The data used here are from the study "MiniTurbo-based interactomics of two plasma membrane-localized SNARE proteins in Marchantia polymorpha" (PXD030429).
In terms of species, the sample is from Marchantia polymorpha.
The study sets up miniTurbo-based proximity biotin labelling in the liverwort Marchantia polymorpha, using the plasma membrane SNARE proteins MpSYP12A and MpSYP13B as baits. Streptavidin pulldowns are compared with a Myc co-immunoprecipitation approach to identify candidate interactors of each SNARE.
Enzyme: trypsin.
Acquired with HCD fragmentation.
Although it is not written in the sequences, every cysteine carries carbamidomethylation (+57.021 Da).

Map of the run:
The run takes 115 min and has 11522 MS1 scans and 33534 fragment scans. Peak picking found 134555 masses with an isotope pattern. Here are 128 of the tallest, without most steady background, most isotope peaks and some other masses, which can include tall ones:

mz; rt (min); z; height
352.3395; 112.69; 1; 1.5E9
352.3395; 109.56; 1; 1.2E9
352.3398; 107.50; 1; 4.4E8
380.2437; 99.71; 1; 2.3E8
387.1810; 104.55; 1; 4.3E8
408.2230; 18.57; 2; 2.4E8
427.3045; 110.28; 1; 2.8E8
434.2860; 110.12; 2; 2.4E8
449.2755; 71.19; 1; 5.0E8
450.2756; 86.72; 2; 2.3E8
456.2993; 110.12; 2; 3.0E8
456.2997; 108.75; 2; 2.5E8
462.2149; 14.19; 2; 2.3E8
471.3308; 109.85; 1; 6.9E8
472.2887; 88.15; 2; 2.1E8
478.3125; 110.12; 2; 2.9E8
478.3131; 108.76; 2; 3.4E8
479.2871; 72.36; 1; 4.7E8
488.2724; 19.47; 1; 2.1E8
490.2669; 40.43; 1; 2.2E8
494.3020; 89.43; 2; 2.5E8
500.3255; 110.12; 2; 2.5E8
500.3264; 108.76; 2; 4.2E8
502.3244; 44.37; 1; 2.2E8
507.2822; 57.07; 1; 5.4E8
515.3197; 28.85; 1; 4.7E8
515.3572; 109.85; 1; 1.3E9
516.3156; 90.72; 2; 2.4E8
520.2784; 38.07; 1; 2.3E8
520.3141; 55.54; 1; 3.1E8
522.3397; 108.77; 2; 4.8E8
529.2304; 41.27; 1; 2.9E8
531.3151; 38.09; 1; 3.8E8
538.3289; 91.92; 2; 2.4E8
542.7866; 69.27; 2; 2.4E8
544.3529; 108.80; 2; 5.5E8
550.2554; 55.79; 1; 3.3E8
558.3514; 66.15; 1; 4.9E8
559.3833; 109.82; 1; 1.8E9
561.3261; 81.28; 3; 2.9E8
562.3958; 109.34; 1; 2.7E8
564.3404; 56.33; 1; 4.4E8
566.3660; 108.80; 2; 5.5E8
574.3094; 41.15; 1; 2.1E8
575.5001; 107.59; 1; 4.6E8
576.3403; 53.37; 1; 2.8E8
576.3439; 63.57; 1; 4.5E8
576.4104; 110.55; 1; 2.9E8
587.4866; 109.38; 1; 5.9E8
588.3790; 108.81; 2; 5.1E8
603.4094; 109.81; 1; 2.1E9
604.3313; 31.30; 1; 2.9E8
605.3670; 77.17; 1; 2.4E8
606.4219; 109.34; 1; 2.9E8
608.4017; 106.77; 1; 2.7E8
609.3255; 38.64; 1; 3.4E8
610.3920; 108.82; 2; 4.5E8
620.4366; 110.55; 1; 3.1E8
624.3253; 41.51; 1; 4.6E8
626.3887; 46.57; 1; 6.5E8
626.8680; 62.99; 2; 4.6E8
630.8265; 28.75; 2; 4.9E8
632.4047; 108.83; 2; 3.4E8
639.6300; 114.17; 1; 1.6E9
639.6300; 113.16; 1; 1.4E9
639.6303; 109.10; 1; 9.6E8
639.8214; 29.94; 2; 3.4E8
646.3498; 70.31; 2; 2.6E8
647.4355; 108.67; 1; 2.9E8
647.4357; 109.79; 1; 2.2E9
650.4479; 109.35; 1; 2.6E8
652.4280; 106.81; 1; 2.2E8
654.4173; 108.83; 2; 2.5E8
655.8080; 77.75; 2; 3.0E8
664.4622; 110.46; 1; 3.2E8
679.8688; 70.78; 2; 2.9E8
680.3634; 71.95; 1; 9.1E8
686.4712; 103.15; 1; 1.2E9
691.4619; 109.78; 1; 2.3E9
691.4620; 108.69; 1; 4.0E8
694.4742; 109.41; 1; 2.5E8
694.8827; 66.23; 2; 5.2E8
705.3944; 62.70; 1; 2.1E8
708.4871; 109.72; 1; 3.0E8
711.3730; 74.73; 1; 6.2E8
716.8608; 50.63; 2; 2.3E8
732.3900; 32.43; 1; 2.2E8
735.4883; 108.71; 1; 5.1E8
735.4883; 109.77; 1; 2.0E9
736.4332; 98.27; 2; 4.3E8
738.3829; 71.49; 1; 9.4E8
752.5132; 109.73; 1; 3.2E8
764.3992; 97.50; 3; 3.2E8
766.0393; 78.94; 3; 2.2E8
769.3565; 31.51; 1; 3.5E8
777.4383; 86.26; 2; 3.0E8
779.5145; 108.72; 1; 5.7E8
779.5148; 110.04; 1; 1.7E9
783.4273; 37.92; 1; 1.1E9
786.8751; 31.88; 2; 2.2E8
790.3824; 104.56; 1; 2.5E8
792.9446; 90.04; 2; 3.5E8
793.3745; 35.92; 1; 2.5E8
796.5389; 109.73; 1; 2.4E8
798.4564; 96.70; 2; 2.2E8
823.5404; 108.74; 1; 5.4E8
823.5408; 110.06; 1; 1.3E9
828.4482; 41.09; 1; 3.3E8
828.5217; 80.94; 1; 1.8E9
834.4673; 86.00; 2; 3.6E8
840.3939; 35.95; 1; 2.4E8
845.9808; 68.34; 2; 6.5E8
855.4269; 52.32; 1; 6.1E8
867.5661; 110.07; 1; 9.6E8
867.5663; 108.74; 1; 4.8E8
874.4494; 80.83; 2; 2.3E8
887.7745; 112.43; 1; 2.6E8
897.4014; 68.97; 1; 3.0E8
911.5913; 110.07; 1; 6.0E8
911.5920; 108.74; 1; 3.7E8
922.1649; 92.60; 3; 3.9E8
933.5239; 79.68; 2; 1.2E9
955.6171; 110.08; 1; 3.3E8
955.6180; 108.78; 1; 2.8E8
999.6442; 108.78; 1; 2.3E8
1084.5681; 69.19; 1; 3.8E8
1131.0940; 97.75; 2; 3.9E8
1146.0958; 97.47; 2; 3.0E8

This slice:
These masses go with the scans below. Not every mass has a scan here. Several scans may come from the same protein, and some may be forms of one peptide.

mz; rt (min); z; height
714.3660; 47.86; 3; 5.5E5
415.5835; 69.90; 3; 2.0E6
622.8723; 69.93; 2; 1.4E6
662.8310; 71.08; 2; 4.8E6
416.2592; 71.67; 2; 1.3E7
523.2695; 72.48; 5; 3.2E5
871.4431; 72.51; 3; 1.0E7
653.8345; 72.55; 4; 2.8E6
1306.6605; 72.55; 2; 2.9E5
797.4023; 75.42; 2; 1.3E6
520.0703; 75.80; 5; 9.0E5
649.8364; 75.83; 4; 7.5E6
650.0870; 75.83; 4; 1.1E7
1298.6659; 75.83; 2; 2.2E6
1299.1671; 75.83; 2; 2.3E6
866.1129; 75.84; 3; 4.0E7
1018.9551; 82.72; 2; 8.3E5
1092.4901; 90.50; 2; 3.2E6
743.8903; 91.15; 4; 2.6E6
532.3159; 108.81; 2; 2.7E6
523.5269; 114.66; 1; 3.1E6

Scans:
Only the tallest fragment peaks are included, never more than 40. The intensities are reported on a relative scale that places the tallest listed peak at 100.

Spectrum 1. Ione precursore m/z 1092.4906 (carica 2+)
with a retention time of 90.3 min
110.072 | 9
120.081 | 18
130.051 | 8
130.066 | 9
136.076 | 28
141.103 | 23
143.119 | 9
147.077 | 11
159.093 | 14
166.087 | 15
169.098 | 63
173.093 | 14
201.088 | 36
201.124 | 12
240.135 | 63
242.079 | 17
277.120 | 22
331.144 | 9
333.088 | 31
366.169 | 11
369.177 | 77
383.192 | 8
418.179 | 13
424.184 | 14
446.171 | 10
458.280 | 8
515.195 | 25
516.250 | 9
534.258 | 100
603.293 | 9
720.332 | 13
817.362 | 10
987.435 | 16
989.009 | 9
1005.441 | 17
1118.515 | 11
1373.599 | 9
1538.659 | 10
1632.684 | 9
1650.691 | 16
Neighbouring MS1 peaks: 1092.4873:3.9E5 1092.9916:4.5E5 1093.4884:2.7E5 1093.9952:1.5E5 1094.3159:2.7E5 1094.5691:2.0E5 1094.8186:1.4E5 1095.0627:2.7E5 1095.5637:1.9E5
Rank 1: DCGLSLPGPHVDESWPAAEF (good)
Source protein: C-CAP/cofactor C-like domain-containing protein (AXG93_613s1030, A0A176VNS2)
Ions assigned: y5 534.26, internal-PAAE 369.18, internal-PAA 240.14, b3 333.09, b5-H2O 515.20, y2-H2O 277.12, imm(F) 120.08, y1 166.09, imm(W) 159.09, y6 720.33, a4 418.18, y3 366.17, b4 446.17, internal-CGL 331.14, y5-H2O 516.25, internal-PGPHVD 603.29, imm(H) 110.07

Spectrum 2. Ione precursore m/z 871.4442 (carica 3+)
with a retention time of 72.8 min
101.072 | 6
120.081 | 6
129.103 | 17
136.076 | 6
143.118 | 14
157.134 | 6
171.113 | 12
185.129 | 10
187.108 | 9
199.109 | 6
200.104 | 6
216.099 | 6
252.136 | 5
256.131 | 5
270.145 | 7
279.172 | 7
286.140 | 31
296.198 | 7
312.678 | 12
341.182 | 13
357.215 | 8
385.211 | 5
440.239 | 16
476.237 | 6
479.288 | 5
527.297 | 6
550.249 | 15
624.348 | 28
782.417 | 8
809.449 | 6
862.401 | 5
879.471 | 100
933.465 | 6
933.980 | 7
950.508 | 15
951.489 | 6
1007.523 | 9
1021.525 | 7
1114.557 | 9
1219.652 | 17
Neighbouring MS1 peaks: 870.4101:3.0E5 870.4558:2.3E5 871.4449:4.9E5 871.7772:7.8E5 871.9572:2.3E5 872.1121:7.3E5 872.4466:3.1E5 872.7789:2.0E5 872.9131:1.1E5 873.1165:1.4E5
Rank 1: GIDVSQFGM[+15.9949]AATKAPTAAPSAPPSAPR (good)
Source protein: C-CAP/cofactor C-like domain-containing protein (AXG93_613s1030, A0A176VNS2)
Ions assigned: y9 879.47, b3 286.14, y6 624.35, y13 1219.65, y9²⁺ 440.24, y10 950.51, a2 143.12, internal-APTA 341.18, b2 171.11, y6²⁺ 312.68, y23²⁺ 1114.56, internal-VS 187.11, a4 357.22, y8 782.42, internal-APT 270.15, imm(Q) 101.07, imm(F) 120.08, internal-SQ 216.10, internal-PT 199.11, y5 527.30, b4 385.21, internal-APS 256.13, internal-APT-H2O 252.14

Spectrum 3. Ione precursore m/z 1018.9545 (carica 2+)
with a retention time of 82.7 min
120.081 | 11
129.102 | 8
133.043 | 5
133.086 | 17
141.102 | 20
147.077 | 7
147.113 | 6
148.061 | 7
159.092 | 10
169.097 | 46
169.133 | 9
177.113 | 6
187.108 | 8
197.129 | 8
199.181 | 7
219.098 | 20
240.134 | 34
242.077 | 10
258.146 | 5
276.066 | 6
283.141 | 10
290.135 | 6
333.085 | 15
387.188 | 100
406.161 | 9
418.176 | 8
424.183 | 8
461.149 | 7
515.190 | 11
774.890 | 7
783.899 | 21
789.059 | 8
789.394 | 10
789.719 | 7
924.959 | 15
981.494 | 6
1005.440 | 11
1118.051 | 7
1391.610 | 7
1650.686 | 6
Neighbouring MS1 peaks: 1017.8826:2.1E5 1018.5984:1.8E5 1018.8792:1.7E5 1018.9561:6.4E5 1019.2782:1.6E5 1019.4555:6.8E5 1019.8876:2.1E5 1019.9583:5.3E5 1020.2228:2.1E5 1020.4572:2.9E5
Against scan 1, the neutral mass is about 147.07 Da lighter. Recurring here: scan 1's b3. Moved by the same mass: that scan's y3 to 219.10 (y2 here), y5 to 387.19 (y4 here).
Rank 1: DCGLSLPGPHVDESWPAAE (good)
Source protein: C-CAP/cofactor C-like domain-containing protein (AXG93_613s1030, A0A176VNS2)
Ions assigned: y4 387.19, internal-PAA 240.13, y2 219.10, b3 333.09, b5-H2O 515.19, imm(W) 159.09, internal-CGLS 418.18, y13 1391.61, y1 148.06, b2 276.07, y3 290.14, internal-GLS 258.15, imm(C(cam)) 133.04

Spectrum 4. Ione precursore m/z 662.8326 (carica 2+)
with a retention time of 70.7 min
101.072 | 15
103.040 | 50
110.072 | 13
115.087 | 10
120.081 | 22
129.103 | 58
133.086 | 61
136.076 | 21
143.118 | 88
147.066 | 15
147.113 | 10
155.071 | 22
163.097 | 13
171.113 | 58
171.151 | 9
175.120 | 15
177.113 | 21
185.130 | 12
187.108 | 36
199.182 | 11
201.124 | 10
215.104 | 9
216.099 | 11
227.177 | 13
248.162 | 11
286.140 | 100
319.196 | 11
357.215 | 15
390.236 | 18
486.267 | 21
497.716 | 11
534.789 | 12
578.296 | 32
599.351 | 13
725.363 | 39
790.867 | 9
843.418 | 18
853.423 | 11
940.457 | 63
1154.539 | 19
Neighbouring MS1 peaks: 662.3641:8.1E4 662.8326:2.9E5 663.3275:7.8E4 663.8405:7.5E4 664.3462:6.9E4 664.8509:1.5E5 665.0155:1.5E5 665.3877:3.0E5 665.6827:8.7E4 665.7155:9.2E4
Rank 1: GIDVSQFGMAATK (firm)
Source protein: C-CAP/cofactor C-like domain-containing protein (AXG93_613s1030, A0A176VNS2)
Ions assigned: b3 286.14, a2 143.12, y9 940.46, b2 171.11, y1-H2O 129.10, y7 725.36, internal-VS 187.11, y6 578.30, imm(F) 120.08, y11 1154.54, y4 390.24, imm(Q) 101.07, y8 853.42, y3 319.20, y2 248.16, internal-SQ 216.10, y1 147.11, internal-DV 215.10

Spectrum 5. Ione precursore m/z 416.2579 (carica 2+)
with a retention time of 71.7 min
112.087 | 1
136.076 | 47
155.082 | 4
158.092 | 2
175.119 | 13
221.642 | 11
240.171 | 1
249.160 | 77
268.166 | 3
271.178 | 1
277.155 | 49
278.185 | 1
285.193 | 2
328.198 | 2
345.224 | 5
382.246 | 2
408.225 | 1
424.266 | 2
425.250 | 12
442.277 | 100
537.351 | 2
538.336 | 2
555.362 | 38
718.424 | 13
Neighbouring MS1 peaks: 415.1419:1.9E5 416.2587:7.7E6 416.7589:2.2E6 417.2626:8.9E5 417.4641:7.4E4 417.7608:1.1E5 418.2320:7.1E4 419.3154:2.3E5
Rank 1: LYIPGLR (firm)
Source protein: C-CAP/cofactor C-like domain-containing protein (AXG93_613s1030, A0A176VNS2)
Ions assigned: y4 442.28, a2 249.16, b2 277.16, imm(Y) 136.08, y5 555.36, y6 718.42, y1 175.12, y4-NH3 425.25, y4²⁺ 221.64, y3 345.22, internal-PG 155.08, internal-IPG 268.17, y5-NH3 538.34, y1-NH3 158.09, y3-NH3 328.20, y4-H2O 424.27, y5²⁺ 278.19, y2-NH3 271.18, imm(R-NH3) 112.09

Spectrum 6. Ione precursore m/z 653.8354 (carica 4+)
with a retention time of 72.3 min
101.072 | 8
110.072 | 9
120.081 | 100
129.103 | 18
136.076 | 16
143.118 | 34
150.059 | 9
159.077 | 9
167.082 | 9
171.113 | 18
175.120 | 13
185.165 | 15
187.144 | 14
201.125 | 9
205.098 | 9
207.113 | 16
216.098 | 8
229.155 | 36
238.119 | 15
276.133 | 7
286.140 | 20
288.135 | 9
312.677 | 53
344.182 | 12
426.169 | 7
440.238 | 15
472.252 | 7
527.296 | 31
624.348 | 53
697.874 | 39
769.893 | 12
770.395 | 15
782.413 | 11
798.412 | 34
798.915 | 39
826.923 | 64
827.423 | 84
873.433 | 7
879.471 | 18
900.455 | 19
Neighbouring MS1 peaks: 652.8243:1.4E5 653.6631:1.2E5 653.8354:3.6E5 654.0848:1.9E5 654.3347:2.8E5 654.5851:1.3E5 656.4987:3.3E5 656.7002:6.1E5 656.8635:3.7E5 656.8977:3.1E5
Same neutral mass as scan 2, in a different charge state and at about the same time. Recurring here: scan 2's b2, b3, y5, y6, y6²⁺, y8, y9 and y9²⁺.
Rank 1: GIDVSQFGM[+15.9949]AATKAPTAAPSAPPSAPR (good)
Source protein: C-CAP/cofactor C-like domain-containing protein (AXG93_613s1030, A0A176VNS2)
Ions assigned: imm(F) 120.08, y6²⁺ 312.68, y6 624.35, a2 143.12, y5 527.30, b3 286.14, y9 879.47, b2 171.11, y4-NH3²⁺ 207.11, y9²⁺ 440.24, y1 175.12, y8 782.41, internal-SA 159.08, internal-FG 205.10, internal-SQ 216.10, imm(Q) 101.07, internal-QF 276.13

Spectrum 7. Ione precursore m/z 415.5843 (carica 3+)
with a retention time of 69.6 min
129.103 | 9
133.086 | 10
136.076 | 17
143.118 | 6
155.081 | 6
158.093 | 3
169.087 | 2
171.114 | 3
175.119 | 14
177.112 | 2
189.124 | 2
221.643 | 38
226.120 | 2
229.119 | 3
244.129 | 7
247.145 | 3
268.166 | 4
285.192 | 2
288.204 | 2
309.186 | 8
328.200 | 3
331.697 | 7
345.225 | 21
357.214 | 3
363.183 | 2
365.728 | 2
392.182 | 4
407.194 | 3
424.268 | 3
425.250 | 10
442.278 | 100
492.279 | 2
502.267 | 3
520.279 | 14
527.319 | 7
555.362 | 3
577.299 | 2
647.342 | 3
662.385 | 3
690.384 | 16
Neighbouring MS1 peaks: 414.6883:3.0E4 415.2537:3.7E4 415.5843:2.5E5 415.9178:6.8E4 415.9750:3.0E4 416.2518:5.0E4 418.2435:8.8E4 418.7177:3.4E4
Relative to scan 5, the neutral mass is about 413.23 Da heavier. Recurring here: that scan's y1, y3, y4, y4²⁺ and y5. Shifted by that mass: that scan's b2 to 690.38 (b6 here).
Rank 1: AVKDLYIPGLR (firm)
Source protein: C-CAP/cofactor C-like domain-containing protein (AXG93_613s1030, A0A176VNS2)
Ions assigned: y4 442.28, y4²⁺ 221.64, y3 345.23, imm(Y) 136.08, b6 690.38, y1 175.12, internal-KDLY 520.28, y4-NH3 425.25, b5 527.32, internal-KD 244.13, a2 143.12, internal-PG 155.08, internal-DLY 392.18, internal-IPG 268.17, y1-NH3 158.09, internal-KDL 357.21, b2 171.11, a6 662.39, y3-NH3 328.20, internal-DL 229.12, y5 555.36, y4-H2O 424.27, y2 288.20

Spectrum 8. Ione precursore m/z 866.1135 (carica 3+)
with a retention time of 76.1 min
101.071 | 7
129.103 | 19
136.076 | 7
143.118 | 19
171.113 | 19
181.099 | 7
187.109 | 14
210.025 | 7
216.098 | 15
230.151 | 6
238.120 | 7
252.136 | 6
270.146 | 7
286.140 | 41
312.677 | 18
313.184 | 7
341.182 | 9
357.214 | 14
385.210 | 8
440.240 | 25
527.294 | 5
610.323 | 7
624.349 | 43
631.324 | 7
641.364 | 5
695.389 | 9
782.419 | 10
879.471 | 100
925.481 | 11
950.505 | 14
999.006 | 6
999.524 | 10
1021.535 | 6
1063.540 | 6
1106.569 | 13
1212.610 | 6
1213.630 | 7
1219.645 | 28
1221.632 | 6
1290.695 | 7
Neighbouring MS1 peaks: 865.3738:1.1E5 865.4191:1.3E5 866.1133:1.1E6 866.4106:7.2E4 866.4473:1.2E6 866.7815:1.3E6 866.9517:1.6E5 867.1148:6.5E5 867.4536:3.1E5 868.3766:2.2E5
Compared with scan 2, this peptide measures about 15.99 Da lighter. Shared peaks include that scan's y5, y6, y6²⁺, y8, y9, y9²⁺, y10 and y13. Shifted by that mass, divided by the ion's charge: scan 2's y23²⁺ to 1106.57.
Rank 1: GIDVSQFGMAATKAPTAAPSAPPSAPR (firm)
Source protein: C-CAP/cofactor C-like domain-containing protein (AXG93_613s1030, A0A176VNS2)
Ions assigned: y9 879.47, y6 624.35, b3 286.14, y13 1219.65, y9²⁺ 440.24, a2 143.12, b2 171.11, y6²⁺ 312.68, internal-SQ 216.10, y10 950.51, internal-VS 187.11, a4 357.21, y23²⁺ 1106.57, y20²⁺ 925.48, y8 782.42, y7 695.39, internal-APTA 341.18, b4 385.21, y14 1290.70, imm(Q) 101.07, internal-APT 270.15, y25²⁺ 1213.63, y13²⁺ 610.32, y21²⁺ 999.01, internal-TK 230.15, internal-APT-H2O 252.14, y11 1021.54, y5 527.29

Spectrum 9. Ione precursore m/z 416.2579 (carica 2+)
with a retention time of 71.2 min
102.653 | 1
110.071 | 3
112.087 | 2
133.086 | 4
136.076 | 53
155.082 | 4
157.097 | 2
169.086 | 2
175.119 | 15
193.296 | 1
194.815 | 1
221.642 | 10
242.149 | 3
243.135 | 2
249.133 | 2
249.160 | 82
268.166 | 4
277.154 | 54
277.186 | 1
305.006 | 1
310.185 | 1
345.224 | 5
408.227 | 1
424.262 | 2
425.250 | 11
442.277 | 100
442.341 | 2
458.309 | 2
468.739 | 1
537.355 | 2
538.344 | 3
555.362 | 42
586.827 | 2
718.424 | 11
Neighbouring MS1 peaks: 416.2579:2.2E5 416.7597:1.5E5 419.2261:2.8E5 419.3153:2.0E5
Same precursor as scan 5. Shared peaks include that scan's b2, y1, y3, y4, y4²⁺, y5 and y6.
Rank 1: LYIPGLR (firm)
Source protein: C-CAP/cofactor C-like domain-containing protein (AXG93_613s1030, A0A176VNS2)
Ions assigned: y4 442.28, a2 249.16, b2 277.15, imm(Y) 136.08, y5 555.36, y1 175.12, y4-NH3 425.25, y6 718.42, y4²⁺ 221.64, y3 345.22, internal-PG 155.08, internal-IPG 268.17, imm(R-NH3) 112.09

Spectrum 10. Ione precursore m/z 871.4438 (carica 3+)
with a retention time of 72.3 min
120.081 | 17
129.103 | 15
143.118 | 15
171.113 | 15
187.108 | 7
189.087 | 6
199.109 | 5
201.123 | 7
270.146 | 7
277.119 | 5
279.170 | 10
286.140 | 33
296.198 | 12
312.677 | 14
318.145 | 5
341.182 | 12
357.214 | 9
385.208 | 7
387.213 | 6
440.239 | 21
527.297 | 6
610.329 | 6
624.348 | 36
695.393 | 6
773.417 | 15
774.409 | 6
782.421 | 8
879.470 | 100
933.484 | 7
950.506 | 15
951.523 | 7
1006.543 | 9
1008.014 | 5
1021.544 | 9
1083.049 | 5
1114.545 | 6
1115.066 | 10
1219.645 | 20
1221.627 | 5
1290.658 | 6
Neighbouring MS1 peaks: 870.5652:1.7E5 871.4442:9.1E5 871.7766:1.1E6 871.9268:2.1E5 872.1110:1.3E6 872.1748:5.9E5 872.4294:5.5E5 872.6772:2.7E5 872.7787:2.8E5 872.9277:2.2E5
The same precursor as scan 2. The peaks in common include that scan's y5, y6, y6²⁺, y8, y9, y9²⁺, y10 and y13.
Rank 1: GIDVSQFGM[+15.9949]AATKAPTAAPSAPPSAPR (firm)
Source protein: C-CAP/cofactor C-like domain-containing protein (AXG93_613s1030, A0A176VNS2)
Ions assigned: y9 879.47, y6 624.35, b3 286.14, y9²⁺ 440.24, y13 1219.65, imm(F) 120.08, y10 950.51, b2 171.11, a2 143.12, y6²⁺ 312.68, internal-APTA 341.18, a4 357.21, y11 1021.54, y8 782.42, y20²⁺ 933.48, internal-APT 270.15, b4 385.21, internal-VS 187.11, y13²⁺ 610.33, y5 527.30, y7 695.39, internal-PT 199.11, b23-H2O²⁺ 1083.05

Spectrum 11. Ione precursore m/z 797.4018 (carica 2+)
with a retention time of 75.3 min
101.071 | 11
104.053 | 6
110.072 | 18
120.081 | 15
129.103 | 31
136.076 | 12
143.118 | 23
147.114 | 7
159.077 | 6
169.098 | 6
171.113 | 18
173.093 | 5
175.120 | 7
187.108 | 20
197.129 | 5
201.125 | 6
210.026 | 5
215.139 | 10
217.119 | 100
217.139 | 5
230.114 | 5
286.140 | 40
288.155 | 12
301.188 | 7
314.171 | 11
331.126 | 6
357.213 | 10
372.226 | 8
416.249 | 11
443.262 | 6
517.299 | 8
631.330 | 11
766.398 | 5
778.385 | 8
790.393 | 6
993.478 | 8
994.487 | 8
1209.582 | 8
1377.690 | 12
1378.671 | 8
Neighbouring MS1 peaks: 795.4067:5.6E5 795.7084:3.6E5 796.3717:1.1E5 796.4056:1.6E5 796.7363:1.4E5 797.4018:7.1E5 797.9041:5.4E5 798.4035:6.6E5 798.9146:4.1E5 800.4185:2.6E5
Compared with scan 4, the neutral mass is about 269.14 Da heavier. The peaks in common include scan 4's b2 and b3. Shifted by that mass: that scan's y1 to 416.25 (y4 here), y2 to 517.30 (y5 here), y9 to 1209.58 (y12 here).
Rank 1: GIDVSQFGMAATKAPT (firm)
Source protein: C-CAP/cofactor C-like domain-containing protein (AXG93_613s1030, A0A176VNS2)
Ions assigned: y2 217.12, b3 286.14, a2 143.12, internal-VS 187.11, b2 171.11, imm(F) 120.08, b14 1377.69, y3 288.16, imm(Q) 101.07, y4 416.25, y12 1209.58, internal-AATK 372.23, y5 517.30, internal-ATK 301.19, internal-AP 169.10, imm(M) 104.05, internal-AT 173.09

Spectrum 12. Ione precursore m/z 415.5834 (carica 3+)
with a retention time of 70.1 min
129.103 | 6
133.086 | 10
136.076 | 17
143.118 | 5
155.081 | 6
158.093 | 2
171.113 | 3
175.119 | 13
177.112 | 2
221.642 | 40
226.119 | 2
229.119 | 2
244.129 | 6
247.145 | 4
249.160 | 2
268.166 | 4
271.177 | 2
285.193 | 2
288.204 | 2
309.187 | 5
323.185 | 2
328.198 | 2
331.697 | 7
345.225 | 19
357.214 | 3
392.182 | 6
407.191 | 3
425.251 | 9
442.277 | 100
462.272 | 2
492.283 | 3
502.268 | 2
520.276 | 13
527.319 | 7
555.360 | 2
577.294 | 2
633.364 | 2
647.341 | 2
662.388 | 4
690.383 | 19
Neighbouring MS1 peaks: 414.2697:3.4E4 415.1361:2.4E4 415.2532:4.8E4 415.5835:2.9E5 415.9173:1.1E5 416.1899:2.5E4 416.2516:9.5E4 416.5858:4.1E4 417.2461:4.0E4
The same precursor as scan 7. Shared peaks include that scan's b5, b6, y1, y2, y3, y4, y4²⁺ and y5.
Rank 1: AVKDLYIPGLR (firm)
Source protein: C-CAP/cofactor C-like domain-containing protein (AXG93_613s1030, A0A176VNS2)
Ions assigned: y4 442.28, y4²⁺ 221.64, b6 690.38, y3 345.23, imm(Y) 136.08, y1 175.12, internal-KDLY 520.28, y4-NH3 425.25, b5 527.32, internal-PG 155.08, internal-KD 244.13, internal-DLY 392.18, a2 143.12, a6 662.39, internal-IPG 268.17, internal-KDL 357.21, b2 171.11, y1-NH3 158.09, y5 555.36, y3-NH3 328.20, internal-DL 229.12, y2 288.20, y2-NH3 271.18

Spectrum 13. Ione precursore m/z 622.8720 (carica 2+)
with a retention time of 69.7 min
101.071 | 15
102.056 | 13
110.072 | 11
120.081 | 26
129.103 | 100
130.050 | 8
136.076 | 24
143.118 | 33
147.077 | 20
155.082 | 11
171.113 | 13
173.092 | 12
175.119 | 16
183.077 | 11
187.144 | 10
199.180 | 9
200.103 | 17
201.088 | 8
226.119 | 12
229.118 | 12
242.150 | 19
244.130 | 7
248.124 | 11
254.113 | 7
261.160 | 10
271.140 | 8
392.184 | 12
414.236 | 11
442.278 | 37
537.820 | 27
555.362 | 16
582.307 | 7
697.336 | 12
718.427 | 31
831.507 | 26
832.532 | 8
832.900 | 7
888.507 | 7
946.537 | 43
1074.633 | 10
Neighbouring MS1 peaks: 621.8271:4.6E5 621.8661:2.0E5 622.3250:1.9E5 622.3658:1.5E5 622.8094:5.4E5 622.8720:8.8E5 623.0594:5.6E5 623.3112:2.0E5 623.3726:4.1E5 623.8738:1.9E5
The same neutral mass as scan 12, in a different charge state and at about the same time. The peaks in common include scan 12's b2, y1, y4 and y5.
Rank 1: AVKDLYIPGLR (firm)
Source protein: C-CAP/cofactor C-like domain-containing protein (AXG93_613s1030, A0A176VNS2)
Ions assigned: y8 946.54, y4 442.28, a2 143.12, y6 718.43, y9²⁺ 537.82, y7 831.51, imm(Y) 136.08, y1 175.12, y5 555.36, b2 171.11, internal-DL 229.12, internal-DLY 392.18, internal-PG 155.08, b4 414.24, y9 1074.63, internal-KD 244.13

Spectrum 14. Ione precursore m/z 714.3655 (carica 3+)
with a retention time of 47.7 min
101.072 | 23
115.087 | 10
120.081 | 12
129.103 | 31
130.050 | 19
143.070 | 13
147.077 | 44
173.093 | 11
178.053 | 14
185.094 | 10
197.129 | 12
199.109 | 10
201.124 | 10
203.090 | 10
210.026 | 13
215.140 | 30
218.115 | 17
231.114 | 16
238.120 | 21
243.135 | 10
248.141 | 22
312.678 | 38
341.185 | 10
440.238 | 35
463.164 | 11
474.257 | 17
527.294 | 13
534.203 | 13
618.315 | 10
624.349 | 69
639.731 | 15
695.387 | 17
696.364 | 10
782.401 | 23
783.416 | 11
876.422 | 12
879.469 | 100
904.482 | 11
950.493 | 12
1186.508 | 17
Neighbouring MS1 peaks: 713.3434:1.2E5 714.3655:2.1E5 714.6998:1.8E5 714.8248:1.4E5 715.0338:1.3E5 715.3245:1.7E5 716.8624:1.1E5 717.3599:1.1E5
Against scan 10, the neutral mass is about 471.23 Da lighter. Shared peaks include scan 10's y5, y6, y6²⁺, y7, y9, y9²⁺ and y10.
Rank 1: QFGM[+15.9949]AATKAPTAAPSAPPSAPR (good)
Source protein: C-CAP/cofactor C-like domain-containing protein (AXG93_613s1030, A0A176VNS2)
Ions assigned: y9 879.47, y6 624.35, y6²⁺ 312.68, y9²⁺ 440.24, y8 782.40, a1 101.07, a2 248.14, y7 695.39, y5 527.29, b5-NH3 534.20, imm(F) 120.08, y10 950.49, internal-AT 173.09, b4-NH3 463.16, internal-APTA 341.19, internal-PT 199.11, internal-PS 185.09

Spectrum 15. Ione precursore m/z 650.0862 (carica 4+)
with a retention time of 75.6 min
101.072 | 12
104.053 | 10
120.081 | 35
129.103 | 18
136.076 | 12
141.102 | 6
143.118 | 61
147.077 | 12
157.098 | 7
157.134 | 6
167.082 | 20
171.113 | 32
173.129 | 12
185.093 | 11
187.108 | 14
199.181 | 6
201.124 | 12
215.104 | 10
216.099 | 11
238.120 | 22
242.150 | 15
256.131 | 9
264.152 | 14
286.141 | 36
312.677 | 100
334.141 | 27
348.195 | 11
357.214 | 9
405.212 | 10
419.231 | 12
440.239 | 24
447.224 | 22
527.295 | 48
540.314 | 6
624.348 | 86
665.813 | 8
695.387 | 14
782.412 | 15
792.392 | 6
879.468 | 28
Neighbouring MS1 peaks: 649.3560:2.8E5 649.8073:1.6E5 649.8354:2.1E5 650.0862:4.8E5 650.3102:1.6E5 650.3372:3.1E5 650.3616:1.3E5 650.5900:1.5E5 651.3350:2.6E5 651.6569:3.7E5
Rank 1: GIDVSQFGMAATKAPTAAPSAPPSAPR picked at isotope +1 (good)
Source protein: C-CAP/cofactor C-like domain-containing protein (AXG93_613s1030, A0A176VNS2)
Ions assigned: y6²⁺ 312.68, y6 624.35, a2 143.12, y5 527.30, b3 286.14, imm(F) 120.08, b2 171.11, y9 879.47, y9²⁺ 440.24, internal-APS-H2O 238.12, internal-PS-H2O 167.08, y8 782.41, internal-VS 187.11, y7 695.39, y5²⁺ 264.15, imm(Q) 101.07, internal-SQ 216.10, internal-PS 185.09, y7²⁺ 348.20, imm(M) 104.05, internal-DV 215.10, internal-APS 256.13, internal-PS-CO 157.10

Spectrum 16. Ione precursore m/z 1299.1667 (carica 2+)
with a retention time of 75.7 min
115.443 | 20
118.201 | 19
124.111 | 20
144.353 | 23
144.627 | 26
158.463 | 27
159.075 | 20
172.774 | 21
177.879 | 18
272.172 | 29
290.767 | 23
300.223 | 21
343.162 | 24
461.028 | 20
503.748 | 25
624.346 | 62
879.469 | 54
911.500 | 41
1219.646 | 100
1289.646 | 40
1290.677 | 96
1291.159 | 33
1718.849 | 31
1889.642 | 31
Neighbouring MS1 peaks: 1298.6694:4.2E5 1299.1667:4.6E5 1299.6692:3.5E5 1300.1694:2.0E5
Rank 1: GIDVSQFGMAATKAPTAAPSAPPSAPR picked at isotope +1 (tentative)
Source protein: C-CAP/cofactor C-like domain-containing protein (AXG93_613s1030, A0A176VNS2), if the peptide is right
Ions assigned: y13 1219.65, y14 1290.68, y6 624.35, y9 879.47, parent-H2O²⁺ 1289.65, y2 272.17, internal-SA 159.08

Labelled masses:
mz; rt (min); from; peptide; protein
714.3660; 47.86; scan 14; QFGM[+15.9949]AATKAPTAAPSAPPSAPR; C-CAP/cofactor C-like domain-containing protein (A0A176VNS2)
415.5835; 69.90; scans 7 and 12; AVKDLYIPGLR; C-CAP/cofactor C-like domain-containing protein (A0A176VNS2)
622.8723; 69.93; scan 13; AVKDLYIPGLR; C-CAP/cofactor C-like domain-containing protein (A0A176VNS2)
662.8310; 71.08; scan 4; GIDVSQFGMAATK; C-CAP/cofactor C-like domain-containing protein (A0A176VNS2)
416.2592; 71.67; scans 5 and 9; LYIPGLR; C-CAP/cofactor C-like domain-containing protein (A0A176VNS2)
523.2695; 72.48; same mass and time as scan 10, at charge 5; GIDVSQFGM[+15.9949]AATKAPTAAPSAPPSAPR; C-CAP/cofactor C-like domain-containing protein (A0A176VNS2)
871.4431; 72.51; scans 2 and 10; GIDVSQFGM[+15.9949]AATKAPTAAPSAPPSAPR; C-CAP/cofactor C-like domain-containing protein (A0A176VNS2)
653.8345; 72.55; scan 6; GIDVSQFGM[+15.9949]AATKAPTAAPSAPPSAPR; C-CAP/cofactor C-like domain-containing protein (A0A176VNS2)
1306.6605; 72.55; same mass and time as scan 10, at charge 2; GIDVSQFGM[+15.9949]AATKAPTAAPSAPPSAPR; C-CAP/cofactor C-like domain-containing protein (A0A176VNS2)
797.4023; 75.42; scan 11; GIDVSQFGMAATKAPT; C-CAP/cofactor C-like domain-containing protein (A0A176VNS2)
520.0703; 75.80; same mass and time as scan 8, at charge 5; GIDVSQFGMAATKAPTAAPSAPPSAPR; C-CAP/cofactor C-like domain-containing protein (A0A176VNS2)
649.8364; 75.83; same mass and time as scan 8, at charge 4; GIDVSQFGMAATKAPTAAPSAPPSAPR; C-CAP/cofactor C-like domain-containing protein (A0A176VNS2)
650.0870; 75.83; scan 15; GIDVSQFGMAATKAPTAAPSAPPSAPR picked at isotope +1; C-CAP/cofactor C-like domain-containing protein (A0A176VNS2)
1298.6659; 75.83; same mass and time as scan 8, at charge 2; GIDVSQFGMAATKAPTAAPSAPPSAPR; C-CAP/cofactor C-like domain-containing protein (A0A176VNS2)
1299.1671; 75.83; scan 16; GIDVSQFGMAATKAPTAAPSAPPSAPR picked at isotope +1 (uncertain); C-CAP/cofactor C-like domain-containing protein (A0A176VNS2), if the peptide is right
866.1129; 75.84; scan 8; GIDVSQFGMAATKAPTAAPSAPPSAPR; C-CAP/cofactor C-like domain-containing protein (A0A176VNS2)
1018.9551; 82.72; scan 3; DCGLSLPGPHVDESWPAAE; C-CAP/cofactor C-like domain-containing protein (A0A176VNS2)
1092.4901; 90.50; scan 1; DCGLSLPGPHVDESWPAAEF; C-CAP/cofactor C-like domain-containing protein (A0A176VNS2)
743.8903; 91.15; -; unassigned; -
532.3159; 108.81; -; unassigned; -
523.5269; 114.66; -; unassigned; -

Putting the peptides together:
- Scans 1, 2, 3, 4, 5, 6, 7, 8, 9, 10, 11, 12, 13, 14 and 15: 8 peptides of C-CAP/cofactor C-like domain-containing protein (AXG93_613s1030, A0A176VNS2). These scans cover residues 170-189, 211-221 and 238-264 of its 520 residues. Scan 16 may belong here too.